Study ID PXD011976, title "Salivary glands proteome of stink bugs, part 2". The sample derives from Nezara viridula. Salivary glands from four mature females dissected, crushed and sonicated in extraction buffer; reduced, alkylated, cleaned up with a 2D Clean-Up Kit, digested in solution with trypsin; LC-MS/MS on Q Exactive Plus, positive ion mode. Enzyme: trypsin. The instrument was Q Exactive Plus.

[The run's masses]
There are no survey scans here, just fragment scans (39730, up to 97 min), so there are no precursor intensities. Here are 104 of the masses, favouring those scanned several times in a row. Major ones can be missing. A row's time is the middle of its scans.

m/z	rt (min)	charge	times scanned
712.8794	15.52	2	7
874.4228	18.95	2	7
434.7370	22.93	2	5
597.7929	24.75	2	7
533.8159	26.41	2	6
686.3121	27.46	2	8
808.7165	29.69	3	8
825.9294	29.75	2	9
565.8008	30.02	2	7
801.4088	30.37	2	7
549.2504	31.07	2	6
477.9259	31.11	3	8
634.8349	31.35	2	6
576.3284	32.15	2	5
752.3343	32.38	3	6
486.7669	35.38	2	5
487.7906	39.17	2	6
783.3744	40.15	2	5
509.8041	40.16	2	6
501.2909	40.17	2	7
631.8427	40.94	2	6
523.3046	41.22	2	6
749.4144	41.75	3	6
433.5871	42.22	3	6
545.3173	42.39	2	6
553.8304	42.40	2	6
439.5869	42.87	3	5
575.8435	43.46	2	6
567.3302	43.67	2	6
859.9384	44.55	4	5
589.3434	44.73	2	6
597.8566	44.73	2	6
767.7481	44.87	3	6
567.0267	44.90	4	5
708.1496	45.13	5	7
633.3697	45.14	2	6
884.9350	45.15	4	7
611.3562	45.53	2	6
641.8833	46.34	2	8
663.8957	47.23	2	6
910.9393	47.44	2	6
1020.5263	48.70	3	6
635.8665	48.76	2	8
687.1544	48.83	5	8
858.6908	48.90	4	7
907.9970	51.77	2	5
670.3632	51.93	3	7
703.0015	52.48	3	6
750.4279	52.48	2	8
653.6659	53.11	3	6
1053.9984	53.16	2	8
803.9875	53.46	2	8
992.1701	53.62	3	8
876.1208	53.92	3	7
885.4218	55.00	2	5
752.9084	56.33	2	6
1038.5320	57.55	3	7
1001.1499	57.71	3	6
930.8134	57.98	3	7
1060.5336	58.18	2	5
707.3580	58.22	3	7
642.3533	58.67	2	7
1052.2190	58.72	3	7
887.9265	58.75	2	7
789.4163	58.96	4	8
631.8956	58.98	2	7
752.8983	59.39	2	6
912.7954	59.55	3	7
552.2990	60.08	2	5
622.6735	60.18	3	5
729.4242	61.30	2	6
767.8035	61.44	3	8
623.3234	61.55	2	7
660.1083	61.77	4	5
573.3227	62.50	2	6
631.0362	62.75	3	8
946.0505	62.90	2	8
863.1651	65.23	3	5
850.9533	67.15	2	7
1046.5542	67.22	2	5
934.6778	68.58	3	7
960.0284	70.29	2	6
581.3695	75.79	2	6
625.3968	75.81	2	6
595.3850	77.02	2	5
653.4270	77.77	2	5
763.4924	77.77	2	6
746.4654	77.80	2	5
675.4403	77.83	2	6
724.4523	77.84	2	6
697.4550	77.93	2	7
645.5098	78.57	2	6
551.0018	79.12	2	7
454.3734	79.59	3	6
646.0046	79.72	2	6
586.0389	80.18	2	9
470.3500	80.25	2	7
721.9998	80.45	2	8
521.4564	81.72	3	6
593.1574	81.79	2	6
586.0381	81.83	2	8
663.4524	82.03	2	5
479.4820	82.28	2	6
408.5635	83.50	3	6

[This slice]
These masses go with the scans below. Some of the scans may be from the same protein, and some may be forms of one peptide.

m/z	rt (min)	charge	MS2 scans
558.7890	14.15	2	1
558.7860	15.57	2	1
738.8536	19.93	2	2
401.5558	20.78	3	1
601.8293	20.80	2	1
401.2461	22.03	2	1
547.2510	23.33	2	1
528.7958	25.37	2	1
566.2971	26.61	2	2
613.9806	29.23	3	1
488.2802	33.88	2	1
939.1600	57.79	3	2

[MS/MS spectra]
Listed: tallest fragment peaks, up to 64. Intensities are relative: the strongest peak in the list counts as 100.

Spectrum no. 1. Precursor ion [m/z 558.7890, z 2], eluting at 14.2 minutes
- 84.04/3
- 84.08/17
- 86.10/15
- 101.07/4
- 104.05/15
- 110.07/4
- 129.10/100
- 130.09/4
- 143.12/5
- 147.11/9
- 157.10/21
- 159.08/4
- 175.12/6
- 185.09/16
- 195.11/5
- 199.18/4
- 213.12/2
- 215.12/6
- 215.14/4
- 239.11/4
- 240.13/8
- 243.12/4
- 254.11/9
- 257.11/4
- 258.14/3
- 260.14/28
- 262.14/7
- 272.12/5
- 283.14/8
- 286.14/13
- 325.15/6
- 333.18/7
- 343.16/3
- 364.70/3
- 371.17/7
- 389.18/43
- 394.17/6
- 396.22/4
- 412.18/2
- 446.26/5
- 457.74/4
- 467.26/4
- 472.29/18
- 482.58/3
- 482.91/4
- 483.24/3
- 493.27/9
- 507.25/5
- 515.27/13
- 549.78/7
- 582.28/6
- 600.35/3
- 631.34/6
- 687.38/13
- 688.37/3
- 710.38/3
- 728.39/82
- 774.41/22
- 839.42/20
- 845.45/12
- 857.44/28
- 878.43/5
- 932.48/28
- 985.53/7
ID: MKEPGQLADK
ID confidence: 0.99
Source protein: Tudor domain-containing protein (NEZAVI_LOCUS7669, A0A9P0H9R6)
Peak annotations: 84.04 [immonium E-H2O]; 84.08 [immonium K-NH3]; 86.10 [immonium L/I]; 101.07 [immonium Q]; 104.05 [immonium M]; 129.10 [y1-H2O+]; 130.09 [y1-NH3+]; 147.11 [y1+]; 240.13 [internal KE-H2O]; 243.12 [b2-NH3+]; 258.14 [internal KE]; 260.14 [b2+]; 262.14 [y2+]; 283.14 [internal PGQ]; 333.18 [y3+]; 364.70 [y7++]; 371.17 [b3-H2O+]; 389.18 [b3+]; 396.22 [internal PGQL]; 412.18 [internal EPGQ]; 446.26 [y4+]; 467.26 [internal PGQLA]; 493.27 [y9++]; 549.78 [prec-H2O++]; 582.28 [internal PGQLAD]; 631.34 [y6+]; 710.38 [y7-H2O+]; 728.39 [y7+]; 839.42 [y8-H2O+]; 857.44 [y8+]; 985.53 [y9+]

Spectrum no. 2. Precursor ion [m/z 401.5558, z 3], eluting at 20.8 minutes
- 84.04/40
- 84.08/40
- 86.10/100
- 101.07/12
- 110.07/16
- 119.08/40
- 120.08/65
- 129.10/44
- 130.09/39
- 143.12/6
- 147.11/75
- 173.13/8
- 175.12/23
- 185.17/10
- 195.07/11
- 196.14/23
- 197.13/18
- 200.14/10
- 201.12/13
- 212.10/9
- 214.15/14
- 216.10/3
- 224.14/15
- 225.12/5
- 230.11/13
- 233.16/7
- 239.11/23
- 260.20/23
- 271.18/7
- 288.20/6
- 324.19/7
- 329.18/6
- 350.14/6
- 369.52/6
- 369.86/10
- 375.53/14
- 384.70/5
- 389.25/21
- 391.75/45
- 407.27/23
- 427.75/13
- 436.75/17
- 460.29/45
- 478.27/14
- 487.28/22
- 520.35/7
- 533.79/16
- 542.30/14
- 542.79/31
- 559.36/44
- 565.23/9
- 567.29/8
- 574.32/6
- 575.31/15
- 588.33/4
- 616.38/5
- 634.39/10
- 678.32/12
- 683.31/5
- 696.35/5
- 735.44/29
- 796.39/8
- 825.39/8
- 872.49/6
ID: TQTHTNIFIK
ID confidence: 0.99
Source protein: Tudor domain-containing protein (NEZAVI_LOCUS7669, A0A9P0H9R6)
Peak annotations: 84.04 [immonium Q-NH3]; 84.08 [immonium K-NH3]; 86.10 [immonium L/I]; 101.07 [immonium Q]; 110.07 [immonium H]; 120.08 [immonium F]; 129.10 [y1-H2O+]; 130.09 [y1-NH3+]; 147.11 [y1+]; 212.10 [b2-H2O+]; 216.10 [internal TN]; 230.11 [b2+]; 239.11 [internal TH]; 260.20 [y2+]; 329.18 [internal TNI]; 407.27 [y3+]; 427.75 [y7-H2O++]; 436.75 [y7++]; 478.27 [y8-H2O++]; 487.28 [y8++]; 520.35 [y4+]; 542.30 [y9-H2O++]; 542.79 [y9-NH3++]; 634.39 [y5+]; 683.31 [b6+]; 735.44 [y6+]; 796.39 [b7+]; 872.49 [y7+]

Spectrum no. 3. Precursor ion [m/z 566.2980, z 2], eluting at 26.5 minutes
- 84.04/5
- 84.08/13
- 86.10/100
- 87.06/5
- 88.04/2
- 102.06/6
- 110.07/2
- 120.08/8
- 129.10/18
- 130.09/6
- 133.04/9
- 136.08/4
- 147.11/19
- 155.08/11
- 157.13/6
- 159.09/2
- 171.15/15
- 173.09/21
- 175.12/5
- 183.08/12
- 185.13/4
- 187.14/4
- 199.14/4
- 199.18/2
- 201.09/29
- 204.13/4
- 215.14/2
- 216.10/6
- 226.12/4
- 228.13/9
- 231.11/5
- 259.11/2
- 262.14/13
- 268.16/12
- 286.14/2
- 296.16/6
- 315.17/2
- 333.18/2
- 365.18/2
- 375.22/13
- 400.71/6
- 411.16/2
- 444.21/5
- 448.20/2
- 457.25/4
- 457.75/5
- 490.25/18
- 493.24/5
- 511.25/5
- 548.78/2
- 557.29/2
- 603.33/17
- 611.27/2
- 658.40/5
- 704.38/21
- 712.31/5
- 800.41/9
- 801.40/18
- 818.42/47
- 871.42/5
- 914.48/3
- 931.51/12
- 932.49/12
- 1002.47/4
ID: EAINTLDLDK
ID confidence: 0.99
Source protein: Tudor domain-containing protein (NEZAVI_LOCUS7669, A0A9P0H9R6)
Peak annotations: 84.04 [immonium E-H2O]; 84.08 [immonium K-NH3]; 86.10 [immonium L/I]; 87.06 [immonium N]; 88.04 [immonium D]; 102.06 [a1+]; 129.10 [y1-H2O+]; 130.09 [y1-NH3+]; 147.11 [y1+]; 157.13 [internal AI-CO]; 173.09 [a2+]; 183.08 [b2-H2O+]; 185.13 [internal AI]; 187.14 [internal TL-CO]; 201.09 [b2+]; 215.14 [internal TL]; 216.10 [internal NT]; 228.13 [internal IN]; 262.14 [y2+]; 296.16 [b3-H2O+]; 375.22 [y3+]; 400.71 [y7-H2O++]; 444.21 [internal NTLD]; 457.25 [y8-H2O++]; 457.75 [y8-NH3++]; 490.25 [y4+]; 511.25 [b5-H2O+]; 557.29 [prec-H2O++]; 603.33 [y5+]; 704.38 [y6+]; 800.41 [y7-H2O+]; 801.40 [y7-NH3+]; 818.42 [y7+]; 914.48 [y8-NH3+]; 931.51 [y8+]

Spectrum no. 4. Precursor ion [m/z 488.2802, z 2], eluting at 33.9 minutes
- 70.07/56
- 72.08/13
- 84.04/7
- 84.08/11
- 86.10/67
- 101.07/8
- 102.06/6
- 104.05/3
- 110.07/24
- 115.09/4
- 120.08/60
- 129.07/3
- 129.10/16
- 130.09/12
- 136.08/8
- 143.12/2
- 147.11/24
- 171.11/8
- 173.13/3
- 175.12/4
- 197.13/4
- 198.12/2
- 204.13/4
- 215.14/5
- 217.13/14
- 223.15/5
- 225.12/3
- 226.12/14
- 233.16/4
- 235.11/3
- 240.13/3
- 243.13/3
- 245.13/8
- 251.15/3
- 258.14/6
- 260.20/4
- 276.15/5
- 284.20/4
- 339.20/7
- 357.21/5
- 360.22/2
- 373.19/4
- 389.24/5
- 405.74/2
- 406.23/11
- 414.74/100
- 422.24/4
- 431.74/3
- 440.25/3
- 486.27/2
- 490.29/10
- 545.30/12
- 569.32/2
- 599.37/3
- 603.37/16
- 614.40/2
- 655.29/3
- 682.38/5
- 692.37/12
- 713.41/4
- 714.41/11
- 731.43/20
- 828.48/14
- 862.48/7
ID: FPQLTLEK
ID confidence: 0.99
Source protein: Tudor domain-containing protein (NEZAVI_LOCUS7669, A0A9P0H9R6)
Peak annotations: 70.07 [immonium P]; 84.04 [immonium E-H2O]; 84.08 [immonium K-NH3]; 86.10 [immonium L/I]; 101.07 [immonium Q]; 102.06 [immonium E]; 120.08 [immonium F]; 129.10 [y1-H2O+]; 130.09 [y1-NH3+]; 147.11 [y1+]; 197.13 [internal LT-H2O]; 198.12 [internal PQ-CO]; 215.14 [internal LT]; 217.13 [a2+]; 225.12 [internal LE-H2O]; 226.12 [internal PQ]; 243.13 [internal LE]; 245.13 [b2+]; 258.14 [y2-H2O+]; 276.15 [y2+]; 339.20 [internal PQL]; 357.21 [y6-H2O++]; 373.19 [b3+]; 389.24 [y3+]; 405.74 [y7-H2O++]; 406.23 [y7-NH3++]; 414.74 [y7++]; 440.25 [internal PQLT]; 486.27 [b4+]; 490.29 [y4+]; 603.37 [y5+]; 682.38 [internal PQLTLE]; 713.41 [y6-H2O+]; 714.41 [y6-NH3+]; 731.43 [y6+]; 828.48 [y7+]

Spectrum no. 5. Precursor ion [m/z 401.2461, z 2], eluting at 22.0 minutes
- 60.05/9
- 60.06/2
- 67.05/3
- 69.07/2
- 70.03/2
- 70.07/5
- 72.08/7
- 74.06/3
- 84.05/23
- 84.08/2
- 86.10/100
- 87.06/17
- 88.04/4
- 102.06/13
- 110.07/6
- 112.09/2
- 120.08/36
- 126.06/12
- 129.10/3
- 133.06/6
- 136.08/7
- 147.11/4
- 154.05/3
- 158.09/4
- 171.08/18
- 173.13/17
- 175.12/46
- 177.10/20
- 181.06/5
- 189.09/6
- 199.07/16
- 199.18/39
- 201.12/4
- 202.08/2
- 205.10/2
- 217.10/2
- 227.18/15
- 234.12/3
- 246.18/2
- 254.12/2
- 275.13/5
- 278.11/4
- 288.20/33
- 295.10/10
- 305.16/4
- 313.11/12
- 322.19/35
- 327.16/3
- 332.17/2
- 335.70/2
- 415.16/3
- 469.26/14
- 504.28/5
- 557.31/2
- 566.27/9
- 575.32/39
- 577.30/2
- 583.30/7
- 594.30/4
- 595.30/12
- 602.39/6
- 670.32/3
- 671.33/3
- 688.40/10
ID: ILATDLR
ID confidence: 0.99
Source protein: Tudor domain-containing protein (NEZAVI_LOCUS7669, A0A9P0H9R6)
Peak annotations: 74.06 [immonium T]; 86.10 [immonium L/I]; 88.04 [immonium D]; 112.09 [immonium R-NH3]; 158.09 [y1-NH3+]; 175.12 [y1+]; 199.18 [a2+]; 227.18 [b2+]; 288.20 [y2+]; 335.70 [y6-H2O++]; 504.28 [y4+]; 557.31 [y5-H2O+]; 575.32 [y5+]; 688.40 [y6+]

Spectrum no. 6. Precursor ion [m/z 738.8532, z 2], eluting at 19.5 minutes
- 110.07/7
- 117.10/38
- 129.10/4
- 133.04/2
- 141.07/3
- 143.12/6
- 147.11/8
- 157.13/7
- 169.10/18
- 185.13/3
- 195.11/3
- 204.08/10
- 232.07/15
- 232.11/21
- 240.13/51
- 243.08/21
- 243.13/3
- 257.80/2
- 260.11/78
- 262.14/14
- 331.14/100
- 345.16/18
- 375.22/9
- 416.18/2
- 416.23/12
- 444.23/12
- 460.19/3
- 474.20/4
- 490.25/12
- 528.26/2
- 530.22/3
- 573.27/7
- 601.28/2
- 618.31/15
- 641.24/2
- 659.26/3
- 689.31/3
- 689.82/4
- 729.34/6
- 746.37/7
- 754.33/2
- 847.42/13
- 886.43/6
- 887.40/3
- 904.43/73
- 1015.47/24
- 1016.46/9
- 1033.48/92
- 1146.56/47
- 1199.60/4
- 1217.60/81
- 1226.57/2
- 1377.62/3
ID: VC[Carbamidomethyl]AIEGTQQDIDK
ID confidence: 0.99
Source protein: Tudor domain-containing protein (NEZAVI_LOCUS7669, A0A9P0H9R6)
Peak annotations: 129.10 [y1-H2O+]; 133.04 [immonium C(cam)]; 147.11 [y1+]; 157.13 [internal AI-CO]; 185.13 [internal AI]; 204.08 [internal C[Carbamidomethyl]A-CO]; 232.07 [internal C[Carbamidomethyl]A]; 232.11 [a2+]; 243.13 [internal IE]; 260.11 [b2+]; 262.14 [y2+]; 331.14 [b3+]; 345.16 [internal C[Carbamidomethyl]AI]; 375.22 [y3+]; 416.18 [internal EGTQ]; 416.23 [a4+]; 444.23 [b4+]; 474.20 [internal C[Carbamidomethyl]AIE]; 490.25 [y4+]; 573.27 [b5+]; 601.28 [y5-NH3+]; 618.31 [y5+]; 689.31 [y12++]; 729.34 [y6-NH3+]; 746.37 [y6+]; 847.42 [y7+]; 886.43 [y8-H2O+]; 904.43 [y8+]; 1015.47 [y9-H2O+]; 1016.46 [y9-NH3+]; 1033.48 [y9+]; 1146.56 [y10+]; 1199.60 [y11-H2O+]; 1217.60 [y11+]; 1377.62 [y12+]

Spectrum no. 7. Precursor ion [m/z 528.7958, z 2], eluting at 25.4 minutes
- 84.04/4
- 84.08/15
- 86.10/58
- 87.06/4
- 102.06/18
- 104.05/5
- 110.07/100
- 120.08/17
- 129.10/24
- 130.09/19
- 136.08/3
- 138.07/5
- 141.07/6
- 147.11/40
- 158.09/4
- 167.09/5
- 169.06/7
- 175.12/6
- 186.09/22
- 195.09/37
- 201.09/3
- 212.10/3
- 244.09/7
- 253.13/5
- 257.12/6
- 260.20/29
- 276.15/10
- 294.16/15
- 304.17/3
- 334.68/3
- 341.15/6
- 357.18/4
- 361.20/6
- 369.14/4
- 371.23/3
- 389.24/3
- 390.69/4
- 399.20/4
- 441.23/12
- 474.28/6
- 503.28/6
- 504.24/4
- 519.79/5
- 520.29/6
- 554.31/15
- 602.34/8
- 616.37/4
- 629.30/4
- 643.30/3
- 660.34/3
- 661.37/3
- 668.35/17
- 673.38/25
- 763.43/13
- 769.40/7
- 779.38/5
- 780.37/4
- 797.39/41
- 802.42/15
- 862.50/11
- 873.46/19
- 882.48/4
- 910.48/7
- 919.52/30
ID: HGVFLNEIK
ID confidence: 0.99
Source protein: Tudor domain-containing protein (NEZAVI_LOCUS7669, A0A9P0H9R6)
Peak annotations: 84.04 [immonium E-H2O]; 84.08 [immonium K-NH3]; 86.10 [immonium L/I]; 87.06 [immonium N]; 102.06 [immonium E]; 110.07 [immonium H]; 120.08 [immonium F]; 129.10 [y1-H2O+]; 130.09 [y1-NH3+]; 147.11 [y1+]; 167.09 [a2+]; 195.09 [b2+]; 244.09 [internal NE]; 260.20 [y2+]; 276.15 [b3-H2O+]; 294.16 [b3+]; 304.17 [internal GVF]; 334.68 [b6++]; 357.18 [internal LNE]; 371.23 [y3-H2O+]; 389.24 [y3+]; 390.69 [b7-NH3++]; 399.20 [b7++]; 441.23 [b4+]; 503.28 [y4+]; 519.79 [prec-H2O++]; 520.29 [prec-H2O++ M+1]; 554.31 [b5+]; 616.37 [y5+]; 668.35 [b6+]; 763.43 [y6+]; 769.40 [a7+]; 779.38 [b7-H2O+]; 780.37 [b7-NH3+]; 797.39 [b7+]; 862.50 [y7+]; 882.48 [a8+]; 910.48 [b8+]; 919.52 [y8+]
Probably mixed in: ANAEAQLWR, 2+, precursor 529.77. Ions: 175.12 [y1+]; 186.09 [b2+]; 257.12 [b3+]; 361.20 [y2+]; 474.28 [y3+]; 602.34 [y4+]; 673.38 [y5+]; 802.42 [y6+]; 873.46 [y7+]

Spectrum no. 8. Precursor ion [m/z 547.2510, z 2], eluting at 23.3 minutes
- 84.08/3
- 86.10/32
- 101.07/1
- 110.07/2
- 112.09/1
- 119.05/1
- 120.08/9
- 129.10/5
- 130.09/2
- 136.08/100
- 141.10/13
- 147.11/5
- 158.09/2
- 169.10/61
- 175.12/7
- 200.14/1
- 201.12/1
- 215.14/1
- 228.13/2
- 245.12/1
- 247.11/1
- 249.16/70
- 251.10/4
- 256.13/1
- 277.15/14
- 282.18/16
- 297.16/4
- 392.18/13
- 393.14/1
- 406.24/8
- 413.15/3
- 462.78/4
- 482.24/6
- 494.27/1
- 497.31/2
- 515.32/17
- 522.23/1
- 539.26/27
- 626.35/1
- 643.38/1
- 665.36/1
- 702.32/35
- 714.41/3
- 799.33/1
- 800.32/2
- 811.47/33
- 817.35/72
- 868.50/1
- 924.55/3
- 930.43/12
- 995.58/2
ID: YLDYGGYSR
ID confidence: 0.99
Source protein: Tudor domain-containing protein (NEZAVI_LOCUS7669, A0A9P0H9R6)
Peak annotations: 86.10 [immonium L/I]; 112.09 [immonium R-NH3]; 136.08 [immonium Y]; 158.09 [y1-NH3+]; 175.12 [y1+]; 245.12 [y2-NH3+]; 249.16 [a2+]; 251.10 [internal YS]; 277.15 [b2+]; 392.18 [b3+]; 393.14 [internal DYGG]; 482.24 [y4+]; 522.23 [y5-NH3+]; 539.26 [y5+]; 702.32 [y6+]; 799.33 [y7-H2O+]; 800.32 [y7-NH3+]; 817.35 [y7+]; 930.43 [y8+]

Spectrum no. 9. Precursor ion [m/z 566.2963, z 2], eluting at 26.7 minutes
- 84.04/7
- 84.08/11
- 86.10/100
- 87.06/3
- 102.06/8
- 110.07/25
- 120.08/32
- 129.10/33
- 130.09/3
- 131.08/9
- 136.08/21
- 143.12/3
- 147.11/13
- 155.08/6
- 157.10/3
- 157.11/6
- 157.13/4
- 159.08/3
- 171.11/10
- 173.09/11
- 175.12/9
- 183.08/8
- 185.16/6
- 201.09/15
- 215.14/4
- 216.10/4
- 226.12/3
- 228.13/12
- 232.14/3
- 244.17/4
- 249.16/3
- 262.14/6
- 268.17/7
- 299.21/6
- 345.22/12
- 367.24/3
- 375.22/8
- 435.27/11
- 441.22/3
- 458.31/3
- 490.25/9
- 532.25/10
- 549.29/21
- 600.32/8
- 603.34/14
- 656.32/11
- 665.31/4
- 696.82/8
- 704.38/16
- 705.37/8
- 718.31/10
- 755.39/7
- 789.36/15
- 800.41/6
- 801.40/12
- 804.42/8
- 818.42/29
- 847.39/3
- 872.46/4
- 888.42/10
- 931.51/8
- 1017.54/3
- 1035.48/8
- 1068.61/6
The same precursor as scan 3 and at about the same time. The peaks in common include scan 3's y1+, y2+, y3+, y4+, y5+, y6+, y7+ and y8+.
ID: EAINTLDLDK
ID confidence: 0.99
Source protein: Tudor domain-containing protein (NEZAVI_LOCUS7669, A0A9P0H9R6)
Peak annotations: 84.04 [immonium E-H2O]; 84.08 [immonium K-NH3]; 86.10 [immonium L/I]; 87.06 [immonium N]; 102.06 [a1+]; 129.10 [y1-H2O+]; 130.09 [y1-NH3+]; 147.11 [y1+]; 173.09 [a2+]; 183.08 [b2-H2O+]; 201.09 [b2+]; 262.14 [y2+]; 375.22 [y3+]; 490.25 [y4+]; 603.34 [y5+]; 704.38 [y6+]; 800.41 [y7-H2O+]; 801.40 [y7-NH3+]; 818.42 [y7+]; 931.51 [y8+]
Probably mixed in: ASFYGHFVAGEDQNR, 3+, precursor 566.59. Ions: 159.08 [b2+]; 175.12 [y1+]; 532.25 [y4+]; 718.31 [y6+]; 888.42 [y8+]; 1035.48 [y9+]

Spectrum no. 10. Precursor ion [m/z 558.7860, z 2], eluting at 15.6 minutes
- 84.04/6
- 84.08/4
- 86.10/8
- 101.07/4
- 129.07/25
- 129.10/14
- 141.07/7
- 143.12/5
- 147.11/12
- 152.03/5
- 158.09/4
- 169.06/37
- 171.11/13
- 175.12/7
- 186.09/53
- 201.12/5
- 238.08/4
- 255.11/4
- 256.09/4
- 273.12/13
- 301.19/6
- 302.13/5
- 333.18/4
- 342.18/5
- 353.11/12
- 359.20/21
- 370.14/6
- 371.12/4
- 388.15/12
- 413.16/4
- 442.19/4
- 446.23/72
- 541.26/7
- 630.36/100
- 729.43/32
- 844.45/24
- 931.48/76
ID: GQSDVAISPSR
ID confidence: 0.99
Source protein: Tudor domain-containing protein (NEZAVI_LOCUS7669, A0A9P0H9R6)
Peak annotations: 84.04 [immonium Q-NH3]; 86.10 [immonium L/I]; 101.07 [immonium Q]; 143.12 [internal VA-CO]; 158.09 [a2+]; 169.06 [b2-NH3+]; 171.11 [internal VA]; 175.12 [y1+]; 186.09 [b2+]; 201.12 [internal IS]; 255.11 [b3-H2O+]; 256.09 [b3-NH3+]; 273.12 [b3+]; 302.13 [internal SDV]; 342.18 [y3-NH3+]; 359.20 [y3+]; 370.14 [b4-H2O+]; 371.12 [b4-NH3+]; 388.15 [b4+]; 446.23 [y4+]; 630.36 [y6+]; 729.43 [y7+]; 844.45 [y8+]; 931.48 [y9+]

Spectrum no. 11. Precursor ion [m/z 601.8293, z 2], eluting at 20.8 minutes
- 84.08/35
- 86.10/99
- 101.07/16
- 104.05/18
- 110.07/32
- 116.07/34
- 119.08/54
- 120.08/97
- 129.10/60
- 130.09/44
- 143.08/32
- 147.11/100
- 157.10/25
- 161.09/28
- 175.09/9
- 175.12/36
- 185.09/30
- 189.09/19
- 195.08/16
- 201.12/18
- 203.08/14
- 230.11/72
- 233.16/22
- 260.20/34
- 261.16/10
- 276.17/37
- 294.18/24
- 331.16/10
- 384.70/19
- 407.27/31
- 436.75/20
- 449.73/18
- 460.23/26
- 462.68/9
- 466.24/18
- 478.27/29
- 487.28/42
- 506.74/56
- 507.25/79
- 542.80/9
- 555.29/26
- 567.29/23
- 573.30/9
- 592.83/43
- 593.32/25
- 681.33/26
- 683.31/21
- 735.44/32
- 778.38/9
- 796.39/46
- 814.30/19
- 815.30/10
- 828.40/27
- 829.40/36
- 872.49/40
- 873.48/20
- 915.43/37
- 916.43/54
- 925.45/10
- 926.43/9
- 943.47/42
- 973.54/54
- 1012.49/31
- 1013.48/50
The same neutral mass as scan 2, in a different charge state and at about the same time. Recurring here: that scan's b7+, y1+, y2+, y3+, y6+, y7+, y7++ and y8++.
ID: TQTHTNIFIK
ID confidence: 0.99
Source protein: Tudor domain-containing protein (NEZAVI_LOCUS7669, A0A9P0H9R6)
Peak annotations: 84.08 [immonium K-NH3]; 86.10 [immonium L/I]; 101.07 [immonium Q]; 110.07 [immonium H]; 120.08 [immonium F]; 129.10 [y1-H2O+]; 130.09 [y1-NH3+]; 147.11 [y1+]; 230.11 [b2+]; 233.16 [internal IF-CO]; 260.20 [y2+]; 261.16 [internal IF]; 331.16 [b3+]; 407.27 [y3+]; 436.75 [y7++]; 466.24 [internal HTNI]; 478.27 [y8-H2O++]; 487.28 [y8++]; 542.80 [y9-NH3++]; 592.83 [prec-H2O++]; 593.32 [prec-NH3++]; 683.31 [b6+]; 735.44 [y6+]; 778.38 [b7-H2O+]; 796.39 [b7+]; 872.49 [y7+]; 925.45 [b8-H2O+]; 926.43 [b8-NH3+]; 943.47 [b8+]; 973.54 [y8+]

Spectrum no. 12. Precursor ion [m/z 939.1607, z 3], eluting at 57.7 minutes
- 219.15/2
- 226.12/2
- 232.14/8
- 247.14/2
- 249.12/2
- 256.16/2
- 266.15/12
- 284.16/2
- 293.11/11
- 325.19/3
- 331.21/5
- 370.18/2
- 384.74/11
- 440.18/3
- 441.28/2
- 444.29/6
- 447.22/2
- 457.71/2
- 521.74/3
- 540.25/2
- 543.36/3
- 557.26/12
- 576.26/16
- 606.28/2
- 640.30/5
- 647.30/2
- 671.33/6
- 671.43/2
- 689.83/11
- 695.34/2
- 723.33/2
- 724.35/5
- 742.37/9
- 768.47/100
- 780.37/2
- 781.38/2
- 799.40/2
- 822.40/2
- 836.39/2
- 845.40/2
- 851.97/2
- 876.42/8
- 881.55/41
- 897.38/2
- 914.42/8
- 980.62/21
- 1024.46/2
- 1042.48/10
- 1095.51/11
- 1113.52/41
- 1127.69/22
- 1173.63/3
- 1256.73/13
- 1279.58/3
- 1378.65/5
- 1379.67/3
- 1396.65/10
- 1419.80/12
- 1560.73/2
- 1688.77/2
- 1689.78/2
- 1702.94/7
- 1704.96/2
ID: TPAGGSSLAGDQAPSVYEFVLPQVIVGR
ID confidence: 0.98
Source protein: Tudor domain-containing protein (NEZAVI_LOCUS7669, A0A9P0H9R6)
Peak annotations: 219.15 [internal FV-CO]; 226.12 [internal PQ]; 232.14 [y2+]; 247.14 [internal FV]; 266.15 [internal PSV-H2O]; 284.16 [internal PSV]; 293.11 [internal YE]; 325.19 [internal PQV]; 331.21 [y3+]; 384.74 [y7++]; 440.18 [internal YEF]; 441.28 [y8++]; 444.29 [y4+]; 447.22 [internal PSVY]; 540.25 [b7-H2O+]; 543.36 [y5+]; 576.26 [internal PSVYE]; 671.33 [b8+]; 671.43 [y6+]; 724.35 [b9-H2O+]; 742.37 [b9+]; 768.47 [y7+]; 781.38 [b10-H2O+]; 799.40 [b10+]; 851.97 [y15++]; 881.55 [y8+]; 914.42 [b11+]; 980.62 [y9+]; 1024.46 [b12-H2O+]; 1042.48 [b12+]; 1095.51 [b13-H2O+]; 1113.52 [b13+]; 1127.69 [y10+]; 1256.73 [y11+]; 1279.58 [b15-H2O+]; 1378.65 [b16-H2O+]; 1396.65 [b16+]; 1419.80 [y12+]; 1688.77 [b18+]; 1689.78 [b18+ M+1]; 1702.94 [y15+]

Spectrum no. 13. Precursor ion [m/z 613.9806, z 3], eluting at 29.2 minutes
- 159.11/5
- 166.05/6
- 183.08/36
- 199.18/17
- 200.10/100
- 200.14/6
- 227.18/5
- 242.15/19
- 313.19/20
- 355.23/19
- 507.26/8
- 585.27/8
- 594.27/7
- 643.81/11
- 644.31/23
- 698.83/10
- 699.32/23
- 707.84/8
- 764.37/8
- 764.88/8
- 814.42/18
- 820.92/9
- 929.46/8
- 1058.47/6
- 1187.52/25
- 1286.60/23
ID: AQIIQVEEDGLHC[Carbamidomethyl]TVK
ID confidence: 0.99
Source protein: Tudor domain-containing protein (NEZAVI_LOCUS7669, A0A9P0H9R6)
Peak annotations: 183.08 [b2-NH3+]; 199.18 [internal II-CO]; 200.10 [b2+]; 227.18 [internal II]; 242.15 [internal QI]; 313.19 [b3+]; 355.23 [internal QII]; 507.26 [y4+]; 585.27 [y10-H2O++]; 594.27 [y10++]; 643.81 [y11++]; 644.31 [y5+]; 698.83 [y12-H2O++]; 699.32 [y12-NH3++]; 707.84 [y12++]; 764.37 [y13++]; 814.42 [y7+]; 820.92 [y14++]; 929.46 [y8+]; 1058.47 [y9+]; 1187.52 [y10+]; 1286.60 [y11+]

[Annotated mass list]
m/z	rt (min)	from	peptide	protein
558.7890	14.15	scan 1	MKEPGQLADK	Tudor domain-containing protein (A0A9P0H9R6)
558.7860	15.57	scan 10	GQSDVAISPSR	Tudor domain-containing protein (A0A9P0H9R6)
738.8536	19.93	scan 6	VC[Carbamidomethyl]AIEGTQQDIDK	Tudor domain-containing protein (A0A9P0H9R6)
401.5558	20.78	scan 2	TQTHTNIFIK	Tudor domain-containing protein (A0A9P0H9R6)
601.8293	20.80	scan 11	TQTHTNIFIK	Tudor domain-containing protein (A0A9P0H9R6)
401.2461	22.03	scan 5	ILATDLR	Tudor domain-containing protein (A0A9P0H9R6)
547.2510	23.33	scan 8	YLDYGGYSR	Tudor domain-containing protein (A0A9P0H9R6)
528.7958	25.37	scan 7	HGVFLNEIK	Tudor domain-containing protein (A0A9P0H9R6)
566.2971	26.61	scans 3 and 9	EAINTLDLDK	Tudor domain-containing protein (A0A9P0H9R6)
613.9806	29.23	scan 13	AQIIQVEEDGLHC[Carbamidomethyl]TVK	Tudor domain-containing protein (A0A9P0H9R6)
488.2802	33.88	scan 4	FPQLTLEK	Tudor domain-containing protein (A0A9P0H9R6)
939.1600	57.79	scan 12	TPAGGSSLAGDQAPSVYEFVLPQVIVGR	Tudor domain-containing protein (A0A9P0H9R6)

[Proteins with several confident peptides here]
- Scans 1, 2, 3, 4, 5, 6, 7, 8, 9, 10, 11, 12 and 13: 11 peptides of Tudor domain-containing protein (NEZAVI_LOCUS7669, A0A9P0H9R6). These scans cover residues 210-229, 283-321, 326-344, 354-366, 380-387 and 479-510 of its 624 residues.